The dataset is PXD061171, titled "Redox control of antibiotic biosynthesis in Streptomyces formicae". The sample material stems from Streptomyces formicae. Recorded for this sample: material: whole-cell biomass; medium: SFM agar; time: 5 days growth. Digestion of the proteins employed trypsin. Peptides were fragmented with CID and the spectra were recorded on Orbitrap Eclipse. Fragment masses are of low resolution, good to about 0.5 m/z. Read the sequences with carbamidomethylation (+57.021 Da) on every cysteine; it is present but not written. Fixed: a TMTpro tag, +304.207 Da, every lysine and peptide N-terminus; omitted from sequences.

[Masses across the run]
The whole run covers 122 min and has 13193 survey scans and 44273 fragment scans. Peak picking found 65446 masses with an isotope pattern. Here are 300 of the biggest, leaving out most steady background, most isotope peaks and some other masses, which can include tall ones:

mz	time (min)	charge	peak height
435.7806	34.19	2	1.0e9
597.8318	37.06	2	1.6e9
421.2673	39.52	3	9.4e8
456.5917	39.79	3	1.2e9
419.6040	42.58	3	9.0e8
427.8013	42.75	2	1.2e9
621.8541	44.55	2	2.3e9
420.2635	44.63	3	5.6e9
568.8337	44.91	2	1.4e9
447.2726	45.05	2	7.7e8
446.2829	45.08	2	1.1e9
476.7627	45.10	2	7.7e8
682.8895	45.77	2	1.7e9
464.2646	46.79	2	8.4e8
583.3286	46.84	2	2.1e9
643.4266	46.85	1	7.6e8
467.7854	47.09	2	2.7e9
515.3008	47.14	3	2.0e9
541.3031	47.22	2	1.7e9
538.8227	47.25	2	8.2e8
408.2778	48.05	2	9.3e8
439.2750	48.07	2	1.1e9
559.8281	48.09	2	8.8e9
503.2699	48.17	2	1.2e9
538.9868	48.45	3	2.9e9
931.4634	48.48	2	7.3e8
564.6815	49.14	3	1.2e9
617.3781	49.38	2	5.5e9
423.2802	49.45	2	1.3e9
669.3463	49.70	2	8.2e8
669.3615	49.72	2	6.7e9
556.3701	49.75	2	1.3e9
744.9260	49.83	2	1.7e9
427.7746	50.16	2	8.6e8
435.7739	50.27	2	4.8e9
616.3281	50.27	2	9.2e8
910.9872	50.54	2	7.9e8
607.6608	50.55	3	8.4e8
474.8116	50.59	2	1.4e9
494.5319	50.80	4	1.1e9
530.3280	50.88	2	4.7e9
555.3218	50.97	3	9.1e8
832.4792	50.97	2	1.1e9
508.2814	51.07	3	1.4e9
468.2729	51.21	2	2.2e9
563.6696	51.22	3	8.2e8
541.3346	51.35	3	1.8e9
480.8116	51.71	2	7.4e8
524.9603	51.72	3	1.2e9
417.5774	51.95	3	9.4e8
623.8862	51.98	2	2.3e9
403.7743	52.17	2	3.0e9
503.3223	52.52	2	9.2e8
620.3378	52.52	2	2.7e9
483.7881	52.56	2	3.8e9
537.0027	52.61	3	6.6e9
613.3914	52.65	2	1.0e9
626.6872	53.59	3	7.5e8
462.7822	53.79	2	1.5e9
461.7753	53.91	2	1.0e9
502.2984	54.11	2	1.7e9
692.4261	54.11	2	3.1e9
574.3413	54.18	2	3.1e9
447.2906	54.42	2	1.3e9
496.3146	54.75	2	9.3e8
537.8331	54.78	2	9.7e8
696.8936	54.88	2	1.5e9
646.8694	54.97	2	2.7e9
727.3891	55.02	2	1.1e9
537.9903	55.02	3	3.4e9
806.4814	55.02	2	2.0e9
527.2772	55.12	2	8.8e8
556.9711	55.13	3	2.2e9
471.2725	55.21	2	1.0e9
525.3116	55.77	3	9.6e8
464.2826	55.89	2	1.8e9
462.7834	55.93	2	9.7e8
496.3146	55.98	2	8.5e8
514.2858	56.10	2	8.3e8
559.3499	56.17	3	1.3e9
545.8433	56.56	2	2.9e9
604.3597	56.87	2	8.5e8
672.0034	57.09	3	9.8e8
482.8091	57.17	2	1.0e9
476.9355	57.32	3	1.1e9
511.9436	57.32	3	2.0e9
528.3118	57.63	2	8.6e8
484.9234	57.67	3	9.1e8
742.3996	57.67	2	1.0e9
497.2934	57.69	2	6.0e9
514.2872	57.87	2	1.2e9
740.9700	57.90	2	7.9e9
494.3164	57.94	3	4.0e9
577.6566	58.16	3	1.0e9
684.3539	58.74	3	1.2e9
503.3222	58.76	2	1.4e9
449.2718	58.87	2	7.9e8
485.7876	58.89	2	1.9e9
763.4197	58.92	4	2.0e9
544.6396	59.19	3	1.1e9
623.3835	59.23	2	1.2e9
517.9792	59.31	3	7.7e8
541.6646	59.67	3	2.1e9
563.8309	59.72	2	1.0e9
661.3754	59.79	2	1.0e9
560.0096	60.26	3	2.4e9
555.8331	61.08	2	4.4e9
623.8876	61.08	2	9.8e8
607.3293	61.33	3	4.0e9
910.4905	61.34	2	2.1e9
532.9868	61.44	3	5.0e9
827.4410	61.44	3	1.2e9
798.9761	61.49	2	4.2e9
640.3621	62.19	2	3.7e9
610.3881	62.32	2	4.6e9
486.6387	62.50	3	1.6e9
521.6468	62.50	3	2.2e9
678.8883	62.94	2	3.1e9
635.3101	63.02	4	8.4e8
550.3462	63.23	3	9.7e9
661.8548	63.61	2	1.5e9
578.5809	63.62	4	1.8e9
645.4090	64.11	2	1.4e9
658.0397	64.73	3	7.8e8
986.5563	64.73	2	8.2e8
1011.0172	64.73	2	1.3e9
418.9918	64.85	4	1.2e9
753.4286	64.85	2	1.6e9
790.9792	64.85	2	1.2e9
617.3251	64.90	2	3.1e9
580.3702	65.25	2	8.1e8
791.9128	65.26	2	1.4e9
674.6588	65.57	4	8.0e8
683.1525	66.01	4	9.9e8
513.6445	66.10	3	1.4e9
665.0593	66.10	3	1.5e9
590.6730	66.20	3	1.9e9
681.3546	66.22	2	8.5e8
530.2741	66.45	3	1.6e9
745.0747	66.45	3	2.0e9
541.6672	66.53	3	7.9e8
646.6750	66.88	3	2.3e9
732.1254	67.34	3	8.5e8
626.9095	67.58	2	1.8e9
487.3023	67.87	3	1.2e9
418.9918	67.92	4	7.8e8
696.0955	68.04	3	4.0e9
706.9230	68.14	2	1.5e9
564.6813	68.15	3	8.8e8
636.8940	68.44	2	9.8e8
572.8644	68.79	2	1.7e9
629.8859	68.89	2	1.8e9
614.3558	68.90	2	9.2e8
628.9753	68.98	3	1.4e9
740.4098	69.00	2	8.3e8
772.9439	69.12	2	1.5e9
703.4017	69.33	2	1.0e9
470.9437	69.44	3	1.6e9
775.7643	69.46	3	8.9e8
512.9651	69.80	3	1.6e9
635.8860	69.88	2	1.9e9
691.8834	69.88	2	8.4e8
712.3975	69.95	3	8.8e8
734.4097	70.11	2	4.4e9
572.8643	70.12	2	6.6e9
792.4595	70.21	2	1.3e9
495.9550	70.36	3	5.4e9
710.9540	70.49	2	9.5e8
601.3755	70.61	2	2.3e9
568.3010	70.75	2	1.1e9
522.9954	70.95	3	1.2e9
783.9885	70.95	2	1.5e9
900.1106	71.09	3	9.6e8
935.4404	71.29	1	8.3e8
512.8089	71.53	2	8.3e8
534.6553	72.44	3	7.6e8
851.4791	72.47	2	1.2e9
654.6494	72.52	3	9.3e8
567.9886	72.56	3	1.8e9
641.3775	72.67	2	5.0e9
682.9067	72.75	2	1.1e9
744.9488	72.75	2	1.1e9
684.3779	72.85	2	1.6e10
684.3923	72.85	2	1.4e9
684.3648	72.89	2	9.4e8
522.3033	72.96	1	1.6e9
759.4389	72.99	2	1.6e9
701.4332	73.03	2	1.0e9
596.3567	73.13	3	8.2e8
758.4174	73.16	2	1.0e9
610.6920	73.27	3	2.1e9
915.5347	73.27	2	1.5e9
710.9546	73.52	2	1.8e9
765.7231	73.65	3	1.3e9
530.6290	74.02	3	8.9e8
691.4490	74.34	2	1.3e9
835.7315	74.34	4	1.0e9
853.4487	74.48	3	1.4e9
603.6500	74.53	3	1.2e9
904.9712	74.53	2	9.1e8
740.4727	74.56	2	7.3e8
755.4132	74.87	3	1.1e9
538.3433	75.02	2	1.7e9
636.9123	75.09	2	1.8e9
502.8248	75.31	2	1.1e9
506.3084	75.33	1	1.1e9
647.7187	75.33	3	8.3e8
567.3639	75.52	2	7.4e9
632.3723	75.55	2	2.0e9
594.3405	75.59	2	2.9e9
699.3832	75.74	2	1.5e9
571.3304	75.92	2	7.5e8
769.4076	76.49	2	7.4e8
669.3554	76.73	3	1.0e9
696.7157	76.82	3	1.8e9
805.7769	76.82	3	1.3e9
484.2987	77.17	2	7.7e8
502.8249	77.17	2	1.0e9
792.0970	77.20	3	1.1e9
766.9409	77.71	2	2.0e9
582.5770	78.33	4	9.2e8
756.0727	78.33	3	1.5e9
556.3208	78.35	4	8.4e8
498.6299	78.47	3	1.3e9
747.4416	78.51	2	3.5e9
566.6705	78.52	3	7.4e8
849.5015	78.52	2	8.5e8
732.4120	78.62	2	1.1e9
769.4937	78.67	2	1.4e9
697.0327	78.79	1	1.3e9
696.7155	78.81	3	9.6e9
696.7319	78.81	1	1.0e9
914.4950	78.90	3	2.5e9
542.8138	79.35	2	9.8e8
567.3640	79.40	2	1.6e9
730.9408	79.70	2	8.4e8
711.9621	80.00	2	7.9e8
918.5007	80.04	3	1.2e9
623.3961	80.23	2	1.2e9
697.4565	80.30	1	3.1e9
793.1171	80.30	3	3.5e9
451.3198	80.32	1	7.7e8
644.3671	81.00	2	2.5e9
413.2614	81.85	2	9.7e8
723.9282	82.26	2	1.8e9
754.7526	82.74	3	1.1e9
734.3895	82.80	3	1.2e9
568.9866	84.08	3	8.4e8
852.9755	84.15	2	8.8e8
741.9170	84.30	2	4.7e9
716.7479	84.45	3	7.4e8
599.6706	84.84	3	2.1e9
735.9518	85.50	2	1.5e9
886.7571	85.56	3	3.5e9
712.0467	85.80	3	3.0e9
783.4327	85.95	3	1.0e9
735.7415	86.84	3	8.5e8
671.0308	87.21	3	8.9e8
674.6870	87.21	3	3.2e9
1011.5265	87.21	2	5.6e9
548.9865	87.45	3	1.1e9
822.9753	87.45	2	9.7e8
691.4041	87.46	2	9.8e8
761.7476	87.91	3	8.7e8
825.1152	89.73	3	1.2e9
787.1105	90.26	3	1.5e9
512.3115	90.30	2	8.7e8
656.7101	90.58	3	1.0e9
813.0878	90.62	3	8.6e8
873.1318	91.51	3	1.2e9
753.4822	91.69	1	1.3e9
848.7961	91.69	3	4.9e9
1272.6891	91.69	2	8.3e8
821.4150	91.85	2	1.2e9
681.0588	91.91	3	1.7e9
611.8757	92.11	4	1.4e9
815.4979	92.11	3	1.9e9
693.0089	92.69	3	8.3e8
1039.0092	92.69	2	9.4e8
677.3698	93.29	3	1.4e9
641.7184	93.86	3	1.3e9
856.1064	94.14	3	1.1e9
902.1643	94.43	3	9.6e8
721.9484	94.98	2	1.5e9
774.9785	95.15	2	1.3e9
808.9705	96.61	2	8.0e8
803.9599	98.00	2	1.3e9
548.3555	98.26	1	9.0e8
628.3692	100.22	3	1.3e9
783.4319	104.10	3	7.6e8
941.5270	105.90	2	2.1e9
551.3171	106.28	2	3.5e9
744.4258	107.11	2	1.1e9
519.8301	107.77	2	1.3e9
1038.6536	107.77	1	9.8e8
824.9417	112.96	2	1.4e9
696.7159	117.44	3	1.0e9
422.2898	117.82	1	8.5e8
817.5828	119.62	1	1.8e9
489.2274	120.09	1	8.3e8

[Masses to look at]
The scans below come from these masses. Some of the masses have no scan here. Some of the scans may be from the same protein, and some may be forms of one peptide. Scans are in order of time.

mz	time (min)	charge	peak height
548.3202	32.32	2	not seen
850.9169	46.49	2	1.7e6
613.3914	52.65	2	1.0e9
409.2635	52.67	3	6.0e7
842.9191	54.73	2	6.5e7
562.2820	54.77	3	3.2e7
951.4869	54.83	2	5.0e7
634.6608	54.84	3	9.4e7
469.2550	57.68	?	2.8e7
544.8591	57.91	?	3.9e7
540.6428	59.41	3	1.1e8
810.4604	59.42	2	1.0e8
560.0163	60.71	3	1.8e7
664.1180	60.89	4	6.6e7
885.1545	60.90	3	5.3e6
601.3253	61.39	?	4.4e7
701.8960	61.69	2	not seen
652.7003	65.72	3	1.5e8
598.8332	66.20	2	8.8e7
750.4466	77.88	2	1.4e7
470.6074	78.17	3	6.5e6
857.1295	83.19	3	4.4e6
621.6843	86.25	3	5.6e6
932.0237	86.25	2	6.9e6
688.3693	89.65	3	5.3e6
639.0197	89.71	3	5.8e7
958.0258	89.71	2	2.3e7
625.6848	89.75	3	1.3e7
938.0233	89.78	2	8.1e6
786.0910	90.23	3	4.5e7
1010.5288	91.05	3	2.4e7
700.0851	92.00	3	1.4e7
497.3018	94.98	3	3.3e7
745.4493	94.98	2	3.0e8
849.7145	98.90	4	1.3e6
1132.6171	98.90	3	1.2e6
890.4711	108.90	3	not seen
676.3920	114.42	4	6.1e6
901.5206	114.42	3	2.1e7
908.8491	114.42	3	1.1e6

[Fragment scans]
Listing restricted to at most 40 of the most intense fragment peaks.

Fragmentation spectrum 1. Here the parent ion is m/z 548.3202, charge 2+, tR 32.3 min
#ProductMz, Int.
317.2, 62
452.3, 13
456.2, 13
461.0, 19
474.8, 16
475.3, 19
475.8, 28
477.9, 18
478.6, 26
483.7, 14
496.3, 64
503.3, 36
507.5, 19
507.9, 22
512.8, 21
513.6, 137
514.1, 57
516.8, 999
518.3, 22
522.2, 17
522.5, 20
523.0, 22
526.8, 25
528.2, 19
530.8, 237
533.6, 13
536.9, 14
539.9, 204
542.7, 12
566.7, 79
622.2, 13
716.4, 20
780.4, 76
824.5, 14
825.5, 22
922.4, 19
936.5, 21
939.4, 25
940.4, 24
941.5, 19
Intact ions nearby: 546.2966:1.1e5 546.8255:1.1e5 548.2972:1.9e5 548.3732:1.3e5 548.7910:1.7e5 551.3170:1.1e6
Interpretation: no confident match

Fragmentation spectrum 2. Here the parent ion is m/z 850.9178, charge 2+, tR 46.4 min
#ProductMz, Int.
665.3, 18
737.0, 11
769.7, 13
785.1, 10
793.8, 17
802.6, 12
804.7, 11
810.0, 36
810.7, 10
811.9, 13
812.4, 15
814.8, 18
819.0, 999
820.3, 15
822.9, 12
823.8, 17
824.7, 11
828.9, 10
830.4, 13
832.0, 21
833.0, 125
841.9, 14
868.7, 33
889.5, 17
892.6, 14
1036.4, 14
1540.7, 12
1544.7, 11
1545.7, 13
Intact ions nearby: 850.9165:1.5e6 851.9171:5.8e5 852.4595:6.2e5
Interpretation: GSSEM(ox)PVGTSICR (confidence 60%)
Ion assignments: no ion series assigned

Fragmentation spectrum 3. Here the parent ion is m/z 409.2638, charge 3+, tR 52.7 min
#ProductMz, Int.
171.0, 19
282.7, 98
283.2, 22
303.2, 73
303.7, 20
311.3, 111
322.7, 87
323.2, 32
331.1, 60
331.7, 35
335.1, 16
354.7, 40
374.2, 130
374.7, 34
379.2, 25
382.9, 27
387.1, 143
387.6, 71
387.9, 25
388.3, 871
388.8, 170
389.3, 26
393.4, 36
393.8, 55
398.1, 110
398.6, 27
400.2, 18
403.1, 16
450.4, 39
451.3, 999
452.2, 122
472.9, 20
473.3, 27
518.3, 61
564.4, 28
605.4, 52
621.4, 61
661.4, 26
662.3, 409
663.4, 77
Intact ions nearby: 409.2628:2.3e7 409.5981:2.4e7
Interpretation: GVGSGLK (confidence 99%)
Ion assignments: 282.7: y2^2, 303.2: b4^2, 311.3: y3^2, 322.7: b5-18^2, 331.7: b5^2, 354.7: y4^2, 374.2: y5-18^2, 388.3: b6^2, 451.3: y1, 452.2: y1 iso1, 518.3: b3, 564.4: y2, 605.4: b4, 621.4: y3, 662.3: b5, 663.4: b5 iso1

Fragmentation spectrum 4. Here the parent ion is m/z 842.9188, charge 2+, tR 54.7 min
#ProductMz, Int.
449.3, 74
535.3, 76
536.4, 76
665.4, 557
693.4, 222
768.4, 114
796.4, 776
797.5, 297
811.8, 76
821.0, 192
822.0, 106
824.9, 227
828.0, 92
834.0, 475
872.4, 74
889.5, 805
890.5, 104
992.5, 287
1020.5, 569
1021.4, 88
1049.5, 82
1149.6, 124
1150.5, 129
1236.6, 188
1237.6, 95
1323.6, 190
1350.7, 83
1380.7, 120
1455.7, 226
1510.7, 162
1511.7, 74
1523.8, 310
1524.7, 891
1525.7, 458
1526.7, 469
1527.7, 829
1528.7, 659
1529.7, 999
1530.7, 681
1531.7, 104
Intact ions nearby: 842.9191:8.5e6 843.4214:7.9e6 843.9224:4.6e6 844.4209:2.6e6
Interpretation: GSSEMPVGTSICR (confidence 99%)
Ion assignments: 449.3: b2, 535.3: y4, 536.4: b3, 665.4: b4, 693.4: y6, 768.4: a5, 796.4: b5, 797.5: b5 iso1, 834.0: p-18^2, 872.4: y8-17, 889.5: y8, 890.5: y8 iso1, 992.5: b7, 1020.5: y9, 1021.4: y9 iso1, 1049.5: b8, 1149.6: y10, 1150.5: b9, 1236.6: y11, 1323.6: y12, 1350.7: b11, 1510.7: b12, 1511.7: b12 iso1

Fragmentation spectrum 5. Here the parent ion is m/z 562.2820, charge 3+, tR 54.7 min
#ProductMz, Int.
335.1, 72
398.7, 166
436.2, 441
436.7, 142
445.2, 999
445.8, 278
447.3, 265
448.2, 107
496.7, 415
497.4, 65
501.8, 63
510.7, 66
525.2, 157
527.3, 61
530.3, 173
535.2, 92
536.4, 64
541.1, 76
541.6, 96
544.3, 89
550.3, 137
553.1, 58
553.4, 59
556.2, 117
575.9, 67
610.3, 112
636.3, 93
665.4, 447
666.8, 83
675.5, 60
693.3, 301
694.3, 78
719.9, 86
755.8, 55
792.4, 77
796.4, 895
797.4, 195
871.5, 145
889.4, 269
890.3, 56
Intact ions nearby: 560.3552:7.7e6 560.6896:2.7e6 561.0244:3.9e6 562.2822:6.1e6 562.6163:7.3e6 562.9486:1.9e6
The same neutral mass as scan 4, at another charge and at about the same time. Recurring here: scan 4's b4, b5, y4, y6 and y8.
Interpretation: GSSEMPVGTSICR (confidence 99%)
Ion assignments: 335.1: y2, 398.7: b5^2, 436.2: y8-18^2, 445.2: y8^2, 447.3: b6^2, 448.2: y3, 496.7: b7^2, 501.8: y9-18^2, 510.7: y9^2, 525.2: b8^2, 535.2: y4, 636.3: y5, 665.4: b4, 666.8: b11-18^2, 693.3: y6, 694.3: y6 iso1, 755.8: b12^2, 792.4: y7, 796.4: b5, 797.4: b5 iso1, 889.4: y8, 890.3: y8 iso1

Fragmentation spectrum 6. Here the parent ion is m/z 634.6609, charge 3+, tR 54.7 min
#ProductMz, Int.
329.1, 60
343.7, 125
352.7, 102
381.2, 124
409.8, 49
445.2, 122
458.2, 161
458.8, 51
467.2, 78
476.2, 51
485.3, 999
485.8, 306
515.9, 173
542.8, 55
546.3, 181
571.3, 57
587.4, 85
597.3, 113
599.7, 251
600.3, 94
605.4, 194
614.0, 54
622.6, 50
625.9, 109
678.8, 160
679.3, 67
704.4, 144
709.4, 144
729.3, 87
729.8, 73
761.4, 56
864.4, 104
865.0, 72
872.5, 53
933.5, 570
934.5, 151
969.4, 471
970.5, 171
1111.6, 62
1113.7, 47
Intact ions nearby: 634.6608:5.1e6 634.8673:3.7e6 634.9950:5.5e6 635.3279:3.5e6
Interpretation: AAGTVGGDPYYTGNVR (confidence 99%)
Ion assignments: 352.7: b5^2, 381.2: b6^2, 409.8: b7^2, 445.2: y4, 458.2: b8-18^2, 467.2: b8^2, 485.3: y8^2, 515.9: b9^2, 542.8: y9^2, 546.3: y5, 571.3: y10^2, 587.4: b4-18, 597.3: b10^2, 599.7: y11^2, 605.4: b4, 678.8: b11^2, 704.4: b5, 709.4: y6, 729.3: b12^2, 761.4: b6, 864.4: b15^2, 872.5: y7, 933.5: b8, 934.5: b8 iso1, 969.4: y8, 970.5: y8 iso1

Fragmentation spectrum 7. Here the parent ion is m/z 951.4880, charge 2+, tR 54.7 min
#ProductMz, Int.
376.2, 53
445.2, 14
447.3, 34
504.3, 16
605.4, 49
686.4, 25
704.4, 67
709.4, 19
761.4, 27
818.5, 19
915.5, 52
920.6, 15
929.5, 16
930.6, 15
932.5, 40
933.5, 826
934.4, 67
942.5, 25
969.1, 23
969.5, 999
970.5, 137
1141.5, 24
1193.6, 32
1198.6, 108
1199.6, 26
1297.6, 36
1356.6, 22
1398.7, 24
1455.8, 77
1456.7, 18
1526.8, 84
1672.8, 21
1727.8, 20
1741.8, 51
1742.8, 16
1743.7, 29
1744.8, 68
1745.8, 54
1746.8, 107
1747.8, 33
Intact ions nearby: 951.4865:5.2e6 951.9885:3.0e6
The same neutral mass as scan 6, in a different charge state and at about the same time. Recurring here: scan 6's b4, b5, b6, b8, y4, y6 and y8.
Interpretation: AAGTVGGDPYYTGNVR (confidence 99%)
Ion assignments: 376.2: b1, 445.2: y4, 447.3: b2, 504.3: b3, 605.4: b4, 686.4: b5-18, 704.4: b5, 709.4: y6, 761.4: b6, 818.5: b7, 915.5: b8-18, 933.5: b8, 934.4: b8 iso1, 942.5: p-18^2, 969.5: y8, 970.5: y8 iso1, 1141.5: y10, 1193.6: b10, 1198.6: y11, 1199.6: y11 iso1, 1297.6: y12, 1356.6: b11, 1398.7: y13, 1455.8: y14, 1456.7: y14 iso1, 1526.8: y15, 1727.8: b15

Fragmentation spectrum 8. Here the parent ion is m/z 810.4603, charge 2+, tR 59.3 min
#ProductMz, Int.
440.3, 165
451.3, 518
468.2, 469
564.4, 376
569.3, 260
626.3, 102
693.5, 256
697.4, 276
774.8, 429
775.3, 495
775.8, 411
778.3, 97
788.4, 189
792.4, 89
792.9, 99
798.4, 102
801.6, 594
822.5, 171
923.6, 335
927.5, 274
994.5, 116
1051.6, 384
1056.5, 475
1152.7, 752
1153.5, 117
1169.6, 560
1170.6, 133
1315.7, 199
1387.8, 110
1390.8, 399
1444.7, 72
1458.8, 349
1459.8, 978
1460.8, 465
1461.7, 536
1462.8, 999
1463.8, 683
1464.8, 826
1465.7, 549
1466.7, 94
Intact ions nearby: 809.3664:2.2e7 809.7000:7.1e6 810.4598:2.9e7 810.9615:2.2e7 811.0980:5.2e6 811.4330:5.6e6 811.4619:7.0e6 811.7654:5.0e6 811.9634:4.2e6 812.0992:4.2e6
Interpretation: YTGATEELK (confidence 99%)
Ion assignments: 440.3: a1, 451.3: y1, 468.2: b1, 564.4: y2, 569.3: b2, 626.3: b3, 693.5: y3, 697.4: b4, 798.4: b5, 801.6: p-18^2, 822.5: y4, 923.6: y5, 927.5: b6, 994.5: y6, 1051.6: y7, 1056.5: b7, 1152.7: y8, 1153.5: y8 iso1, 1169.6: b8, 1170.6: b8 iso1

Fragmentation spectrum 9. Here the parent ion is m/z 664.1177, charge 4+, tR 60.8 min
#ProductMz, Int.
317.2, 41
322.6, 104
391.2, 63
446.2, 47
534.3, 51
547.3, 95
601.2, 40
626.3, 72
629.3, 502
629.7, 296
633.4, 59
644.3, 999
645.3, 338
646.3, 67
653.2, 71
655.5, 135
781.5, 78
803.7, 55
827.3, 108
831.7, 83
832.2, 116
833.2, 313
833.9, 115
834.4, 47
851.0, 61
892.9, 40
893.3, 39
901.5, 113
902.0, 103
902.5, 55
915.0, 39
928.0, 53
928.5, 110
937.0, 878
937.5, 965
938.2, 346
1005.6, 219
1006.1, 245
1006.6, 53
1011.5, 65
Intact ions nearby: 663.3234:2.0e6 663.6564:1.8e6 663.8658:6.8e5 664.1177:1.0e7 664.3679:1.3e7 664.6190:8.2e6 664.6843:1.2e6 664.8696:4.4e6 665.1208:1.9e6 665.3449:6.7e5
Interpretation: QTVQNLNVRPVFTAHPTEAAR (confidence 99%)
Ion assignments: 317.2: y3, 322.6: y6^2, 391.2: y7^2, 446.2: y4, 534.3: b2, 547.3: y5, 633.4: b3, 644.3: y6, 645.3: y6 iso1, 781.5: y7, 827.3: b20^3, 833.2: y15^2, 851.0: b12^2, 901.5: b13^2, 928.5: b14-18^2 or b14-17^2, 937.5: b14^2, 1005.6: b15^2

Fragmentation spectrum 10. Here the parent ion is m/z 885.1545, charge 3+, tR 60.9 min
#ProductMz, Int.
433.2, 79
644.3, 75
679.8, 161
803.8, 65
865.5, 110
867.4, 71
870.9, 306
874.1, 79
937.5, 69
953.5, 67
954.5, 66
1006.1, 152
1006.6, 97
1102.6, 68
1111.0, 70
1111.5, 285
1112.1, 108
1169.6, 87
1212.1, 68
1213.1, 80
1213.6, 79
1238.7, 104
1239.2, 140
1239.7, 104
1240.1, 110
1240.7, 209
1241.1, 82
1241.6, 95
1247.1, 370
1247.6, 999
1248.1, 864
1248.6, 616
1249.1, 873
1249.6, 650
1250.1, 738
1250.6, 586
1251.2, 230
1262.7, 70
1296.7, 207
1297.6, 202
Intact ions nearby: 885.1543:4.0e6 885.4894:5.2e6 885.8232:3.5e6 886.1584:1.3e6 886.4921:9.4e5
Interpretation: QTVQNLNVRPVFTAHPTEAAR (confidence 90%)
Ion assignments: 433.2: b1, 644.3: y6, 679.8: b9^2, 953.5: y9, 1006.1: b15^2, 1102.6: b7, 1111.5: y20^2, 1169.6: b18^2, 1240.7: b20^2, 1296.7: y12, 1297.6: y12 iso1

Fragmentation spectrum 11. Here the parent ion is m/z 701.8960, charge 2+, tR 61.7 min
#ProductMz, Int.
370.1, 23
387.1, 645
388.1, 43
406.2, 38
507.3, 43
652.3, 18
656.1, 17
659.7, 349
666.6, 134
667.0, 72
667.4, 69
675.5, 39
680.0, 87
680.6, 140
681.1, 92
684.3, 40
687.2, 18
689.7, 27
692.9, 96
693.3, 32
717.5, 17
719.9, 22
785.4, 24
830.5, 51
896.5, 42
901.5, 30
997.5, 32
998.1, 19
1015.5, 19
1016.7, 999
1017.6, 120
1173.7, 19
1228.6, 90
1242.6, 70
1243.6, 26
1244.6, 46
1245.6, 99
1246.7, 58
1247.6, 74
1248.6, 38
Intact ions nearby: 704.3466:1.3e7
Interpretation: TTPLLADPDR (confidence 99%)
Ion assignments: 370.1: y3-17, 387.1: y3, 388.1: y3 iso1, 406.2: b1, 507.3: b2, 692.9: p-18^2, 717.5: b4, 830.5: b5, 896.5: y8, 901.5: b6, 997.5: y9, 1016.7: b7, 1017.6: b7 iso1, 1228.6: b9

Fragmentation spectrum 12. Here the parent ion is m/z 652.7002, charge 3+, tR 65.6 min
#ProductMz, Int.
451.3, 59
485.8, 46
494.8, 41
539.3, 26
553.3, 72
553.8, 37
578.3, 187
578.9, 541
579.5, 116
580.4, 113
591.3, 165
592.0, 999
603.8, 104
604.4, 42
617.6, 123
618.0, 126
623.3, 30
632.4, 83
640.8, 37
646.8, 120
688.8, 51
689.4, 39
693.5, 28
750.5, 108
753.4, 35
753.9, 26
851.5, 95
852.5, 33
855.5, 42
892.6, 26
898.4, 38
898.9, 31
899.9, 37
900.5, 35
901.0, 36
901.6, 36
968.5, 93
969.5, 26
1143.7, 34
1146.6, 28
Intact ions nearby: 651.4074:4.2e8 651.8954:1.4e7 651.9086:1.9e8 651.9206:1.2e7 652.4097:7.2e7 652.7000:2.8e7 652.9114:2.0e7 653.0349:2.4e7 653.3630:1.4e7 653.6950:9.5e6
Interpretation: CGIGYLHTGIEK (confidence 98%)
Ion assignments: 451.3: y1, 485.8: y6-18^2, 494.8: y6^2, 553.3: b7^2, 580.4: y2, 603.8: b8^2, 632.4: b9^2, 646.8: p-18^3, 688.8: b10^2, 693.5: y3, 750.5: y4, 753.4: b11^2, 851.5: y5, 852.5: y5 iso1, 855.5: b5, 968.5: b6, 969.5: b6 iso1

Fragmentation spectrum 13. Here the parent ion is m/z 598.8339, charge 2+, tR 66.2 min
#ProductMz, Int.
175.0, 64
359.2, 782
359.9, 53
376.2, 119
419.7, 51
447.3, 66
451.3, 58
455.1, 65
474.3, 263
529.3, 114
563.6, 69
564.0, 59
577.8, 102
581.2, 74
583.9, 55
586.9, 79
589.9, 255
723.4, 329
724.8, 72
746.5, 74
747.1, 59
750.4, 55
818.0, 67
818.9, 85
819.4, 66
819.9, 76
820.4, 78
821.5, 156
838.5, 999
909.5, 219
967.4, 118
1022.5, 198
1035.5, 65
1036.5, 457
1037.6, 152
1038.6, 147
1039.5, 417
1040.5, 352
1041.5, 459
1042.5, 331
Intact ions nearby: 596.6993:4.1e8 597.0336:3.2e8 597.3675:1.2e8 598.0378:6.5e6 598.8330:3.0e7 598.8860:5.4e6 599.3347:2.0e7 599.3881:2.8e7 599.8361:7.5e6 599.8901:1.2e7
Interpretation: AAFEDALR (confidence 99%)
Ion assignments: 175.0: y1, 359.2: y3, 376.2: b1, 447.3: b2, 474.3: y4, 589.9: p-18^2, 723.4: b4, 750.4: y6, 820.4: b5-18, 821.5: y7, 838.5: b5, 909.5: b6, 1022.5: b7

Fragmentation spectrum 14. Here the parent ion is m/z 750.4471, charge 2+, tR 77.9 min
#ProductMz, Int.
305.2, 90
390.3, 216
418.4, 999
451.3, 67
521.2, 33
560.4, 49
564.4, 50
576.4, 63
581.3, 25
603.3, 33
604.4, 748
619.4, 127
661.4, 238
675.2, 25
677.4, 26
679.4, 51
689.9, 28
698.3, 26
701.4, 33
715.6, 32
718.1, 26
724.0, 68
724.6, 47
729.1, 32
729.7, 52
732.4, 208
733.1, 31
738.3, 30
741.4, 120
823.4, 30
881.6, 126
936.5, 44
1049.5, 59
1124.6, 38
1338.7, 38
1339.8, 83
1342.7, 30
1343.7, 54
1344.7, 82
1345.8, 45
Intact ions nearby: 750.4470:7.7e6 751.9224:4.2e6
Interpretation: not identified

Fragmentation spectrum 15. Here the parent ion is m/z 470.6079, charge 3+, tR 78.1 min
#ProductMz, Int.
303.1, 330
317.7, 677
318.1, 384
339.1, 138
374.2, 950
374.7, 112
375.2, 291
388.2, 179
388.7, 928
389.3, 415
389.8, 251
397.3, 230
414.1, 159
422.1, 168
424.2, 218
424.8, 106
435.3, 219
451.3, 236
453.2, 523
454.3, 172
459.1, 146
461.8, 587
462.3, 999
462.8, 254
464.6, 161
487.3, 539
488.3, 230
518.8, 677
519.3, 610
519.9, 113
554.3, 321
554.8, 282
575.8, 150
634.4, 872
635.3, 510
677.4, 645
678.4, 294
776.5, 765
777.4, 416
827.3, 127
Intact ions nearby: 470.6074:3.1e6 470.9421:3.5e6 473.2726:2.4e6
Interpretation: SDLGVFLAQR (confidence 99%)
Ion assignments: 303.1: y2, 317.7: y5^2, 374.2: y3, 388.7: b5^2, 453.2: b6-18^2, 462.3: b6^2, 464.6: p-18^3, 487.3: y4, 488.3: y4 iso1, 518.8: b7^2, 554.3: b8^2, 634.4: y5, 677.4: b4, 678.4: b4 iso1, 776.5: b5, 777.4: b5 iso1

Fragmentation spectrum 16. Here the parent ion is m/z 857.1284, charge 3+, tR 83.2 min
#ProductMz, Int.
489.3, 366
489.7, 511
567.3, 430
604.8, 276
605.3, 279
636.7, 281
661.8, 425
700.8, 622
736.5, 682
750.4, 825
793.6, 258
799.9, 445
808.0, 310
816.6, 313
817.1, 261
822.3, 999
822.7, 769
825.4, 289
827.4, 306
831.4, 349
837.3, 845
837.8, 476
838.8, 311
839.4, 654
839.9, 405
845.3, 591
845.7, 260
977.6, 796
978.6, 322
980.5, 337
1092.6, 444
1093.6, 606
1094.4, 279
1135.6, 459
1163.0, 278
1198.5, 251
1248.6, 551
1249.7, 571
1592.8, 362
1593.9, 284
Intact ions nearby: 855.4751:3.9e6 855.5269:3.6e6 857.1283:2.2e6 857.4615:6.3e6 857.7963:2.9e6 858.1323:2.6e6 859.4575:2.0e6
Interpretation: LSGEAFAGGGGLGVDPDVVHAIAR (confidence 90%)
Ion assignments: 489.3: y9^2, 567.3: y5, 605.3: b11^2, 661.8: b12^2, 831.4: y18^2, 845.3: b16^2, 977.6: y9, 978.6: y9 iso1, 980.5: b7, 1092.6: y10, 1163.0: b22^2, 1198.5: b23^2, 1248.6: y12, 1592.8: b15, 1593.9: b15 iso1

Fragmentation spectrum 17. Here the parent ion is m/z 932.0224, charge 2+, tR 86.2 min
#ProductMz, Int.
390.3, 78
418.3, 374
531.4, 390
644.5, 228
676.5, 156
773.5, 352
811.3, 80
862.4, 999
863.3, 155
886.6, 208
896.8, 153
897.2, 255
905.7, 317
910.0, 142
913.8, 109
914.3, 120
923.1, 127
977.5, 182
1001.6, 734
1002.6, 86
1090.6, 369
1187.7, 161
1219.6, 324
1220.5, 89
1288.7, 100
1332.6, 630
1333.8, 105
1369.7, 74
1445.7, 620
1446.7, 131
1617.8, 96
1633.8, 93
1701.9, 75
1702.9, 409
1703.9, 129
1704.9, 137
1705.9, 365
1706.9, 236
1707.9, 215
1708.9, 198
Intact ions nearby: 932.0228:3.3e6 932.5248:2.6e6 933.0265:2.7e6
Interpretation: LILEIDGETVTEAR (confidence 99%)
Ion assignments: 390.3: a1, 418.3: b1, 531.4: b2, 644.5: b3, 676.5: y6, 773.5: b4, 862.4: y8, 863.3: y8 iso1, 886.6: b5, 923.1: p-18^2, 977.5: y9, 1001.6: b6, 1002.6: b6 iso1, 1090.6: y10, 1187.7: b8, 1219.6: y11, 1220.5: y11 iso1, 1288.7: b9, 1332.6: y12, 1333.8: y12 iso1, 1369.7: b10-18, 1445.7: y13, 1446.7: y13 iso1, 1617.8: b12

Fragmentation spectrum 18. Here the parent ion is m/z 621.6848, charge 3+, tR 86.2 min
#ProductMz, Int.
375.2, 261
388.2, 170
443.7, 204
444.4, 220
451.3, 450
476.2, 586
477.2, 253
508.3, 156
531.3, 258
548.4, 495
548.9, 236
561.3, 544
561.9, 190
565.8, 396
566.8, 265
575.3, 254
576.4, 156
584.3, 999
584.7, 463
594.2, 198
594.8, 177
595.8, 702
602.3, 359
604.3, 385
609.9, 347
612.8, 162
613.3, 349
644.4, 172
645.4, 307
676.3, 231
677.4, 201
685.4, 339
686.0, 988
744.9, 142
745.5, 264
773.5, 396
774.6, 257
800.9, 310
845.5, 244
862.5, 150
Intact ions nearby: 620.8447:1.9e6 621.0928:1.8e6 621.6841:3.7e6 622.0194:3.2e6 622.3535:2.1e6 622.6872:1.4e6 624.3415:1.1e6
The same neutral mass as scan 17, in a different charge state and at about the same time. The peaks in common include scan 17's b2, b3, b4, y6 and y8.
Interpretation: LILEIDGETVTEAR (confidence 99%)
Ion assignments: 375.2: y3, 476.2: y4, 477.2: y4 iso1, 531.3: b2, 575.3: y5, 644.4: b3, 676.3: y6, 744.9: b11^2, 773.5: b4, 774.6: b4 iso1, 862.5: y8

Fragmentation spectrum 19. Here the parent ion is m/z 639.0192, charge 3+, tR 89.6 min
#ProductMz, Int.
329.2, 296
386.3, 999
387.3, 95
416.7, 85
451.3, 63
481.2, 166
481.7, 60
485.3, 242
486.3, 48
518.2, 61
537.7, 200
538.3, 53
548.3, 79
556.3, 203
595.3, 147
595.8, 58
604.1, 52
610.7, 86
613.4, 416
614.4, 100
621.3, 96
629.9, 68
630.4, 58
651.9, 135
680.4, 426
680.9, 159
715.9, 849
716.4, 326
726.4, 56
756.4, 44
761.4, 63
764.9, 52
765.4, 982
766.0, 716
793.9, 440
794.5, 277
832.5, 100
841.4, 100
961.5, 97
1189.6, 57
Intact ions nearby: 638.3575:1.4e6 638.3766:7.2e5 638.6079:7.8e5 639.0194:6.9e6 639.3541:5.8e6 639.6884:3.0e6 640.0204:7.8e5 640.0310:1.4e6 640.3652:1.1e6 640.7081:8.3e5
Interpretation: DIDLAELDLGAVGPGR (confidence 99%)
Ion assignments: 329.2: y3, 386.3: y4, 387.3: y4 iso1, 416.7: b5^2, 485.3: y5, 486.3: y5 iso1, 538.3: y6-18, 556.3: y6, 595.3: b8^2 or y7-18, 613.4: y7, 614.4: y7 iso1, 630.4: b3-18, 651.9: b9^2, 680.4: b10^2, 715.9: b11^2, 726.4: y8, 756.4: b12-18^2, 761.4: b4, 765.4: b12^2, 793.9: b13^2, 832.5: b5, 841.4: y9, 961.5: b6, 1189.6: b8

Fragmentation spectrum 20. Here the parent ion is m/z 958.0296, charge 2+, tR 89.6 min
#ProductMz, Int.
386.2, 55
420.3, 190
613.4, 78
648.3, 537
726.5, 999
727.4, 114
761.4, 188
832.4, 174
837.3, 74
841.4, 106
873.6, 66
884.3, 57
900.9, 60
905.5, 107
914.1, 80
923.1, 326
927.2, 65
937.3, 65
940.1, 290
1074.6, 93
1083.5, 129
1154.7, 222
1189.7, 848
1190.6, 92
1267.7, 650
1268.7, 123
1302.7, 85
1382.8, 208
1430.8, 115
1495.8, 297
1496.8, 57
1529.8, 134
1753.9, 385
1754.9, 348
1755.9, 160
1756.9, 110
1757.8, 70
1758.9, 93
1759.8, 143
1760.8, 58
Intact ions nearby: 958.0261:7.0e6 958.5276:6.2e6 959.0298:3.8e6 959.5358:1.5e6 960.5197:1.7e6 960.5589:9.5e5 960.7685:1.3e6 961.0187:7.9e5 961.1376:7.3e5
The same neutral mass as scan 19, in a different charge state and at about the same time. The peaks in common include that scan's b4, b5, b8, y4, y7, y8 and y9.
Interpretation: DIDLAELDLGAVGPGR (confidence 99%)
Ion assignments: 386.2: y4, 420.3: b1, 613.4: y7, 648.3: b3, 726.5: y8, 727.4: y8 iso1, 761.4: b4, 832.4: b5, 841.4: y9, 1074.6: b7, 1083.5: y11, 1154.7: y12, 1189.7: b8, 1190.6: b8 iso1, 1267.7: y13, 1268.7: y13 iso1, 1302.7: b9, 1382.8: y14, 1430.8: b11, 1495.8: y15, 1496.8: y15 iso1, 1529.8: b12

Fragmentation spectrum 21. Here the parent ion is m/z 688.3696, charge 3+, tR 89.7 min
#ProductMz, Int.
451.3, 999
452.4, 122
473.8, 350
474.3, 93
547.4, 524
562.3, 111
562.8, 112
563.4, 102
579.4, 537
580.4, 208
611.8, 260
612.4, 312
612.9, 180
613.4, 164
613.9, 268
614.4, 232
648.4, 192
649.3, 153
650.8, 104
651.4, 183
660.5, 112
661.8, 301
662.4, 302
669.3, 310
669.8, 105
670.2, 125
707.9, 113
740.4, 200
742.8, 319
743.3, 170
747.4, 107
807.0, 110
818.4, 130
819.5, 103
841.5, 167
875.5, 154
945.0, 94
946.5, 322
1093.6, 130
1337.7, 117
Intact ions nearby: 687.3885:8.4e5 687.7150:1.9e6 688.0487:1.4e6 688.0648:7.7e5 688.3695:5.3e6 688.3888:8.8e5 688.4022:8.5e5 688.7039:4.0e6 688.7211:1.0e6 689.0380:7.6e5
Interpretation: AELEQAFEDFQK (confidence 99%)
Ion assignments: 451.3: y1, 452.4: y1 iso1, 473.8: b6^2, 547.4: b7^2, 562.3: y2-17, 579.4: y2, 580.4: y2 iso1, 611.8: b8^2, 660.5: b9-18^2, 669.3: b9^2, 742.8: b10^2, 747.4: b4, 807.0: b11^2, 841.5: y4, 875.5: b5, 946.5: b6, 1093.6: b7, 1337.7: b9

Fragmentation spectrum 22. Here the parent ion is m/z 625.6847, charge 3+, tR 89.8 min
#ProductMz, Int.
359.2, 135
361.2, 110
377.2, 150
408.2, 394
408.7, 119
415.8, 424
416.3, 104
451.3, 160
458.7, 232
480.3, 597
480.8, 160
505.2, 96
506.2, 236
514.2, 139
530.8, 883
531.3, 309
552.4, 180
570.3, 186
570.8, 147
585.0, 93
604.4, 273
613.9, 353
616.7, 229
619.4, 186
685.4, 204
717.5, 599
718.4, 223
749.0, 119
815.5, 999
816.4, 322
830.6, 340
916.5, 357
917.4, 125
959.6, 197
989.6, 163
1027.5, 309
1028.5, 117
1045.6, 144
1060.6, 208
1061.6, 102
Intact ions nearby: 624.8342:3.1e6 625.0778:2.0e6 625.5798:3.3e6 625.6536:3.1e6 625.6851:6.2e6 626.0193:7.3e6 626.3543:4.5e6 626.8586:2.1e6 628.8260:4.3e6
Interpretation: VAELLETPVIESDR (confidence 99%)
Ion assignments: 359.2: y3-18 or b4^2, 377.2: y3, 408.2: y7^2, 458.7: y8^2, 506.2: y4, 530.8: b7^2, 604.4: b3, 619.4: y5, 685.4: b10^2, 717.5: b4, 718.4: y6, 815.5: y7, 816.4: y7 iso1, 830.6: b5, 916.5: y8, 917.4: y8 iso1, 959.6: b6, 1045.6: y9, 1060.6: b7, 1061.6: b7 iso1

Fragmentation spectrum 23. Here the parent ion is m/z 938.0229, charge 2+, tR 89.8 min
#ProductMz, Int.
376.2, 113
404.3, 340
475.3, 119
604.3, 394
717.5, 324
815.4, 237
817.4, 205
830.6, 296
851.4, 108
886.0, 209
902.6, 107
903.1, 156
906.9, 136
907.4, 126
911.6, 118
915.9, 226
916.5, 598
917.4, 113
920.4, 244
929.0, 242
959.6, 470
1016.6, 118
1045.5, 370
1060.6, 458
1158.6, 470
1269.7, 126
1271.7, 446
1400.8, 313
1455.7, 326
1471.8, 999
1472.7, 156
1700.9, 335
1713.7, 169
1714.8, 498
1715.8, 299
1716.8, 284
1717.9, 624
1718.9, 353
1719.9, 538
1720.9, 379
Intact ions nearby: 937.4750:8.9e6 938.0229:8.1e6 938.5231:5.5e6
Same neutral mass as scan 22, in a different charge state and at about the same time. Recurring here: that scan's b3, b4, b5, b6, b7, y7, y8 and y9.
Interpretation: VAELLETPVIESDR (confidence 99%)
Ion assignments: 376.2: a1, 404.3: b1, 475.3: b2, 604.3: b3, 717.5: b4, 815.4: y7, 830.6: b5, 916.5: y8, 917.4: y8 iso1, 929.0: p-18^2, 959.6: b6, 1045.5: y9, 1060.6: b7, 1158.6: y10, 1271.7: y11, 1400.8: y12, 1471.8: y13, 1472.7: y13 iso1, 1700.9: b13

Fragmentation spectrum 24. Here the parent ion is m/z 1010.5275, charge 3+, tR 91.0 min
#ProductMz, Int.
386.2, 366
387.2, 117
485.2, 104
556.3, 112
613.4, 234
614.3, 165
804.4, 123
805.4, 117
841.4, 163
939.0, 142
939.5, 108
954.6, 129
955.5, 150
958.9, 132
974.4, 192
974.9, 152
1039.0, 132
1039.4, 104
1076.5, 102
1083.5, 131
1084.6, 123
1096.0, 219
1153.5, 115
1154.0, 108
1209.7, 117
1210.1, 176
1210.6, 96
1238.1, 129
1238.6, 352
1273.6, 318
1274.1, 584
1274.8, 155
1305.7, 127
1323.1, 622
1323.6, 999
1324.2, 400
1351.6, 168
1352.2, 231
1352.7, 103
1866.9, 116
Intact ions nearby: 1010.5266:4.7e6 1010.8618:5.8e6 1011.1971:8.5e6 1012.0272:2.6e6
Against scan 20, this peptide measures about 1114.52 Da heavier. The peaks in common include scan 20's y4, y7, y9 and y11.
Interpretation: ADVTLNGTTQNDIDLAELDLGAVGPGR (confidence 90%)
Ion assignments: 386.2: y4, 387.2: y4 iso1, 485.2: y5, 556.3: y6, 613.4: y7, 804.4: b5, 841.4: y9, 954.6: y10, 974.4: b16^2, 1039.0: b17^2, 1076.5: b8, 1083.5: y11, 1238.1: b21^2, 1273.6: b22^2, 1305.7: b10, 1323.1: b23^2, 1351.6: b24^2

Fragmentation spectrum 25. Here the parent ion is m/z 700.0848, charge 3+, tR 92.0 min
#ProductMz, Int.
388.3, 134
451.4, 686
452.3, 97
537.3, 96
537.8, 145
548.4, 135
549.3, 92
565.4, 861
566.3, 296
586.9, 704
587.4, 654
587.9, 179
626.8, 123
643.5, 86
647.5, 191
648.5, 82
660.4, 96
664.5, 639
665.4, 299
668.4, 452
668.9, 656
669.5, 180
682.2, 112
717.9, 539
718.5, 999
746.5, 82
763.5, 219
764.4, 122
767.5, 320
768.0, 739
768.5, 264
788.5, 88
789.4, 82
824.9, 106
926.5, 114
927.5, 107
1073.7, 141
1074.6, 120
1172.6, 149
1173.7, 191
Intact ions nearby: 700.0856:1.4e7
Interpretation: AGILEIGDVYVVNK (confidence 99%)
Ion assignments: 451.4: y1, 452.3: y1 iso1, 537.3: b8^2, 548.4: y2-17, 565.4: y2, 566.3: y2 iso1, 586.9: b9^2, 664.5: y3, 665.4: y3 iso1, 668.4: b10^2, 717.9: b11^2, 746.5: y4-17, 763.5: y4, 764.4: y4 iso1, 767.5: b12^2, 788.5: b5, 926.5: y5, 1073.7: b8, 1074.6: b8 iso1, 1172.6: b9

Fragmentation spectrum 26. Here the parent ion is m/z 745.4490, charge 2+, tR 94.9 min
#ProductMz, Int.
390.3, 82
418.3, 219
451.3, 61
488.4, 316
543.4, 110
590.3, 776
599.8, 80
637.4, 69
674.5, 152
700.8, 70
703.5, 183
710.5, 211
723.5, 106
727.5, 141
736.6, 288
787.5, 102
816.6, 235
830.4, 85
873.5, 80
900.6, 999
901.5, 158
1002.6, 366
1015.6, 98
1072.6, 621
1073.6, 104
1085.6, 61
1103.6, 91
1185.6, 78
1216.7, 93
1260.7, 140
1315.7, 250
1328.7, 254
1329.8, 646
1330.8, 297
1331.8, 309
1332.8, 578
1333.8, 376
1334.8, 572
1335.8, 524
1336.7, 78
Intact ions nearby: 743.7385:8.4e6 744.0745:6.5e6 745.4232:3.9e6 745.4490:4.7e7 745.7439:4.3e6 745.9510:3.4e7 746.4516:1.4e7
Interpretation: LGDLLGETLVR (confidence 99%)
Ion assignments: 390.3: a1, 418.3: b1, 451.3: y8^2, 488.4: y4, 590.3: b3, 674.5: y6, 703.5: b4, 736.6: p-18^2, 787.5: y7, 816.6: b5, 873.5: b6, 900.6: y8, 901.5: y8 iso1, 1002.6: b7, 1015.6: y9, 1072.6: y10, 1073.6: y10 iso1, 1085.6: b8-18, 1103.6: b8, 1216.7: b9, 1315.7: b10

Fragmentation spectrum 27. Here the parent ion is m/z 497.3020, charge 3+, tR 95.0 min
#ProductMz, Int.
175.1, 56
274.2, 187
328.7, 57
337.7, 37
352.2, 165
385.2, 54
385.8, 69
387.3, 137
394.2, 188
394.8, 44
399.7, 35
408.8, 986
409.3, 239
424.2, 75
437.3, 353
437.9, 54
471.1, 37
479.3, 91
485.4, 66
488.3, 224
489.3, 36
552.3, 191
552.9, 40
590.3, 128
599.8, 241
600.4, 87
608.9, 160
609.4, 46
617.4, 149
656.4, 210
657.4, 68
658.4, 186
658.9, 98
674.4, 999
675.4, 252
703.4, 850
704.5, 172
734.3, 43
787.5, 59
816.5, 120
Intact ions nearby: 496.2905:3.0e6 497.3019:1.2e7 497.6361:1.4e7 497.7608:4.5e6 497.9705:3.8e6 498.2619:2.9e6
Same neutral mass as scan 26, at another charge and at about the same time. The peaks in common include that scan's b3, b4, b5, y4, y6 and y7.
Interpretation: LGDLLGETLVR (confidence 99%)
Ion assignments: 175.1: y1, 274.2: y2, 328.7: y6-18^2, 337.7: y6^2, 387.3: y3, 394.2: y7^2, 408.8: b5^2, 437.3: b6^2, 488.3: y4, 489.3: y4 iso1, 552.3: b8^2, 590.3: b3, 599.8: b9-18^2, 608.9: b9^2, 617.4: y5, 656.4: y6-18, 658.4: b10^2, 674.4: y6, 675.4: y6 iso1, 703.4: b4, 704.5: b4 iso1, 787.5: y7, 816.5: b5

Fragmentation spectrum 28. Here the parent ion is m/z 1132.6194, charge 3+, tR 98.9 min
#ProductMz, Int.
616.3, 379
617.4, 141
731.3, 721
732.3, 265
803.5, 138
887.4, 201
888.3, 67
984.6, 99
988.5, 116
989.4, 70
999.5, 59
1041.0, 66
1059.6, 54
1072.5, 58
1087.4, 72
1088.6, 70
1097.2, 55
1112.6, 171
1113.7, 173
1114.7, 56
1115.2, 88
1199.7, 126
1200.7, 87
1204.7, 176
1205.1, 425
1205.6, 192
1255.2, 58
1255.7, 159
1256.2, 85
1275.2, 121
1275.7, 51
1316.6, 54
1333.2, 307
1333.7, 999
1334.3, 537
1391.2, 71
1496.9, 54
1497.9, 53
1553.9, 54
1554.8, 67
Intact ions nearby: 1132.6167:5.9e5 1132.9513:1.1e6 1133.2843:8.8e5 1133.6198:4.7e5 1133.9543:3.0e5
Interpretation: AVAAGEPVLSPTVTQQLITQVTGVDPQTDR (confidence 90%)
Ion assignments: 616.3: y5, 731.3: y6, 732.3: y6 iso1, 803.5: b6, 887.4: y8, 888.3: y8 iso1, 988.5: y9, 989.4: y9 iso1, 999.5: b8, 1087.4: y10, 1112.6: b9, 1199.7: b10, 1200.7: b10 iso1, 1205.1: b21^2, 1255.7: b22^2, 1275.2: b23-18^2 or b23-17^2, 1316.6: y12, 1333.7: b24^2, 1391.2: b25^2, 1496.9: b13, 1497.9: b13 iso1, 1553.9: b28^2

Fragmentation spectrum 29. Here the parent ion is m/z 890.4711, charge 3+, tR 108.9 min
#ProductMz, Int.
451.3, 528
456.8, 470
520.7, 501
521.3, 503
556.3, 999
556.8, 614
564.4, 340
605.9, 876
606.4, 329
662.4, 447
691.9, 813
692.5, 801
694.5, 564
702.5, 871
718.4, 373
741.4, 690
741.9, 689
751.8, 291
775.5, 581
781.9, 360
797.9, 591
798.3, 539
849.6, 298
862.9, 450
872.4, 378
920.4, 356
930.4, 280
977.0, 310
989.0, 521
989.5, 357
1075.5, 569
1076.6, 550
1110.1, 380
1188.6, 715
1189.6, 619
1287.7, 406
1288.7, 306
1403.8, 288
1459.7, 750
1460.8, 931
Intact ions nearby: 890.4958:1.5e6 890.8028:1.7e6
Interpretation: LDELHAGAVGDVLEDLTAELER (confidence 99%)
Ion assignments: 456.8: b5^2, 520.7: b7^2, 556.3: b8^2, 605.9: b9^2, 662.4: b3, 691.9: b11^2, 718.4: y6, 741.4: b12^2, 751.8: y21^3 or b19^3, 775.5: b4, 797.9: b13^2, 862.9: b14^2, 920.4: b15^2, 977.0: b16^2, 1075.5: y9, 1188.6: y10, 1189.6: y10 iso1, 1287.7: y11, 1288.7: y11 iso1, 1459.7: y13

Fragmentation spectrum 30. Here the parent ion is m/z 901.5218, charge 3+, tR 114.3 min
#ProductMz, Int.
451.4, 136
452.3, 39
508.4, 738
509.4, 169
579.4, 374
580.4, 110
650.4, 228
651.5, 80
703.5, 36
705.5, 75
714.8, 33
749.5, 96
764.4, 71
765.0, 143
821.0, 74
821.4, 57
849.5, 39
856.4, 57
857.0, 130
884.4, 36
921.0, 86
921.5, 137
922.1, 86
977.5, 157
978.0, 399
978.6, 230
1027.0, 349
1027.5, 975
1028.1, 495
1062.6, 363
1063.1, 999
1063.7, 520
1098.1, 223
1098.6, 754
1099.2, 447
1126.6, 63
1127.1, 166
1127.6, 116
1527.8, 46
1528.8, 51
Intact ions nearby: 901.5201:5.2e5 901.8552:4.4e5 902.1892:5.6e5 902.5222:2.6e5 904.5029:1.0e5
Interpretation: SPDVPIEETVGVLAELVAAGK (confidence 90%)
Ion assignments: 451.4: y1, 452.3: y1 iso1, 508.4: y2, 509.4: y2 iso1, 579.4: y3, 580.4: y3 iso1, 650.4: y4, 651.5: y4 iso1, 703.5: b4, 714.8: b11^2, 749.5: y5, 764.4: b12^2, 821.0: b13^2, 856.4: b14^2, 921.5: b15^2, 978.0: b16^2, 1027.5: b17^2, 1062.6: y8 or b18^2, 1098.6: b19^2, 1127.1: b20^2, 1527.8: b12, 1528.8: b12 iso1

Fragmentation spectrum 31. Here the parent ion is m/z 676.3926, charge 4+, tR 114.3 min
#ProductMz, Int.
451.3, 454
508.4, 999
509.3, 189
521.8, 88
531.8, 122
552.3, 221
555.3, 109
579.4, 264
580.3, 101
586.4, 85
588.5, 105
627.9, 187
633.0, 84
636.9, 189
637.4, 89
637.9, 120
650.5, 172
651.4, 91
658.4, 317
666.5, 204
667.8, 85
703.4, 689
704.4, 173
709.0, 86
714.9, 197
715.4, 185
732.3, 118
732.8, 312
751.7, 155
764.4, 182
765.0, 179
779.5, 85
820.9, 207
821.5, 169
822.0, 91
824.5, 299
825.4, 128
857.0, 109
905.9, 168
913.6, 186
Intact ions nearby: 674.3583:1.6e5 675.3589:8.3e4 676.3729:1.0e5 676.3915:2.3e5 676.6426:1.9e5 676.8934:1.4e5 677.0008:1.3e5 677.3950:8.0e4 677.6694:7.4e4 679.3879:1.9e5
The same neutral mass as scan 30, in a different charge state and at about the same time. Shared peaks include scan 30's b4, b11^2, b12^2, b13^2, y1, y2, y3 and y4.
Interpretation: SPDVPIEETVGVLAELVAAGK (confidence 99%)
Ion assignments: 451.3: y1, 508.4: y2, 509.3: y2 iso1, 579.4: y3, 580.3: y3 iso1, 588.5: y9^2, 650.5: y4, 651.4: y4 iso1, 666.5: y11^2, 703.4: b4, 704.4: b4 iso1, 714.9: b11^2, 764.4: b12^2, 820.9: b13^2, 913.6: b6

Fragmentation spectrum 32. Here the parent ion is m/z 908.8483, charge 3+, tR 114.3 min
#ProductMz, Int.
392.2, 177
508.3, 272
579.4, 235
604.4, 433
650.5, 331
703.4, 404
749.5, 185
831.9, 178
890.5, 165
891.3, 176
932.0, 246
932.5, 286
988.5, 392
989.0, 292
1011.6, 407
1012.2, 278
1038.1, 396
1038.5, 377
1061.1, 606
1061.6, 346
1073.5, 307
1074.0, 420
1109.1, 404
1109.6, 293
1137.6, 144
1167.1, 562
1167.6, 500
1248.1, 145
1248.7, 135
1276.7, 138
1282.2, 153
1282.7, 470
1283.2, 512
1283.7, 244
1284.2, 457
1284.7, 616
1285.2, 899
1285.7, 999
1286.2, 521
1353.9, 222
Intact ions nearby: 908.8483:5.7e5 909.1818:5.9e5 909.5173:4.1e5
Interpretation: SPDVPIEETVGVLAELVAAGK with a sodium ion in place of a proton (+21.982 Da); the site is not settled (confidence 40%)
Ion assignments: 392.2: b1, 508.3: y2, 579.4: y3, 604.4: b3, 650.5: y4, 703.4: b4, 749.5: y5, 932.0: b15^2, 988.5: b16^2, 1011.6: y17^2, 1038.1: b17^2, 1061.1: y18^2, 1074.0: b18^2, 1109.1: b19^2, 1137.6: b20^2, 1167.1: y20^2, 1353.9: y11

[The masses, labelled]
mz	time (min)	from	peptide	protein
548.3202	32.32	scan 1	no label	-
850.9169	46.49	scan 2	GSSEM(ox)PVGTSICR (uncertain)	Streptogrisin-C (Serine protease C) (SGPC) (A0A291QHT4), if the peptide is right
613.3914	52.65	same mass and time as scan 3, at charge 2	GVGSGLK	ppc
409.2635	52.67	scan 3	GVGSGLK	ppc
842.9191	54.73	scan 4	GSSEMPVGTSICR	Streptogrisin-C (Serine protease C) (SGPC) (A0A291QHT4)
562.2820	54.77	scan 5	GSSEMPVGTSICR	Streptogrisin-C (Serine protease C) (SGPC) (A0A291QHT4)
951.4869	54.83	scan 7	AAGTVGGDPYYTGNVR	Streptogrisin-C (Serine protease C) (SGPC) (A0A291QHT4)
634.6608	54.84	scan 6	AAGTVGGDPYYTGNVR	Streptogrisin-C (Serine protease C) (SGPC) (A0A291QHT4)
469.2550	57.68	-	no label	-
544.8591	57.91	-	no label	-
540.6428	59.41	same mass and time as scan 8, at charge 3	YTGATEELK	ppc
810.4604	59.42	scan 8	YTGATEELK	ppc
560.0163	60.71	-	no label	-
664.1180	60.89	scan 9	QTVQNLNVRPVFTAHPTEAAR	ppc
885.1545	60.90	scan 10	QTVQNLNVRPVFTAHPTEAAR	ppc
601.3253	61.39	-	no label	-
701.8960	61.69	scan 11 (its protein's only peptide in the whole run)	TTPLLADPDR	Dienelactone hydrolase family protein (A0A291Q6V8) (rests on one peptide)
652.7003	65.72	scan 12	CGIGYLHTGIEK	nuoD
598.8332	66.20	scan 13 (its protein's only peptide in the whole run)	AAFEDALR	Type I restriction-modification system, DNA-methyltransferase subunit M (A0A291Q946) (rests on one peptide)
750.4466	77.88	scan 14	no label	-
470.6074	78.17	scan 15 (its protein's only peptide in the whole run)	SDLGVFLAQR	miaA (rests on one peptide)
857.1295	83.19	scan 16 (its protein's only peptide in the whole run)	LSGEAFAGGGGLGVDPDVVHAIAR	pyrH (rests on one peptide)
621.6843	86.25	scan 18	LILEIDGETVTEAR	nuoD
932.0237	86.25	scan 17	LILEIDGETVTEAR	nuoD
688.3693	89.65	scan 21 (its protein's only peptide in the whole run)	AELEQAFEDFQK	Putative chromosome condensation protein (A0A291QCI8) (rests on one peptide)
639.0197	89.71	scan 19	DIDLAELDLGAVGPGR	Htaa domain-containing protein (A0A291Q6Z4)
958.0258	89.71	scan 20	DIDLAELDLGAVGPGR	Htaa domain-containing protein (A0A291Q6Z4)
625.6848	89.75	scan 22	VAELLETPVIESDR	ppc
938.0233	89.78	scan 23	VAELLETPVIESDR	ppc
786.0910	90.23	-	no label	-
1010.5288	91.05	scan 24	ADVTLNGTTQNDIDLAELDLGAVGPGR	Htaa domain-containing protein (A0A291Q6Z4)
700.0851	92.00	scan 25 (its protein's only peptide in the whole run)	AGILEIGDVYVVNK	Putative periplasmic protein kinase ArgK and related GTPases of G3E family (A0A291QG88) (rests on one peptide)
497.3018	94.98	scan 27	LGDLLGETLVR	ppc
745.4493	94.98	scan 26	LGDLLGETLVR	ppc
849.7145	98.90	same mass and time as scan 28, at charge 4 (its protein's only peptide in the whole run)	AVAAGEPVLSPTVTQQLITQVTGVDPQTDR	Putative two-component system response regulator (A0A291QIU3) (rests on one peptide)
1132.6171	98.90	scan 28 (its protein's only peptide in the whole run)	AVAAGEPVLSPTVTQQLITQVTGVDPQTDR	Putative two-component system response regulator (A0A291QIU3) (rests on one peptide)
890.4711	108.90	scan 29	LDELHAGAVGDVLEDLTAELER	ppc
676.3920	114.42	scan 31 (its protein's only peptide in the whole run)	SPDVPIEETVGVLAELVAAGK	Aldo-keto reductase (A0A291Q7M1) (rests on one peptide)
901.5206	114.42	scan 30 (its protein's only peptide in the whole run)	SPDVPIEETVGVLAELVAAGK	Aldo-keto reductase (A0A291Q7M1) (rests on one peptide)
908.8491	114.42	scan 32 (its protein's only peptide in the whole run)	SPDVPIEETVGVLAELVAAGK with a sodium ion in place of a proton (+21.982 Da) (unlocalised) (only a guess)	Aldo-keto reductase (A0A291Q7M1), if the peptide is right (rests on one peptide)

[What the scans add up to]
- Scans 3, 8, 9, 10, 22, 23, 26, 27 and 29: 6 peptides of Phosphoenolpyruvate carboxylase (ppc, A0A291Q9V6). These scans cover residues 29-39, 129-149, 159-172, 210-231, 296-304 and 767-773 of its 917 residues.
- Scans 4, 5, 6 and 7: 2 peptides of Streptogrisin-C (Serine protease C) (SGPC) (KY5_6144, A0A291QHT4). These scans cover residues 207-222 and 295-307 of its 395 residues. Scan 2 may belong here too.
- Scans 12, 17 and 18: 2 peptides of NADH-quinone oxidoreductase subunit D (nuoD, A0A291QDT1). These scans cover residues 60-85 of its 444 residues.
- Scans 19, 20 and 24: 2 peptides of Htaa domain-containing protein (KY5_2268c, A0A291Q6Z4). These scans cover residues 138-164 of its 508 residues.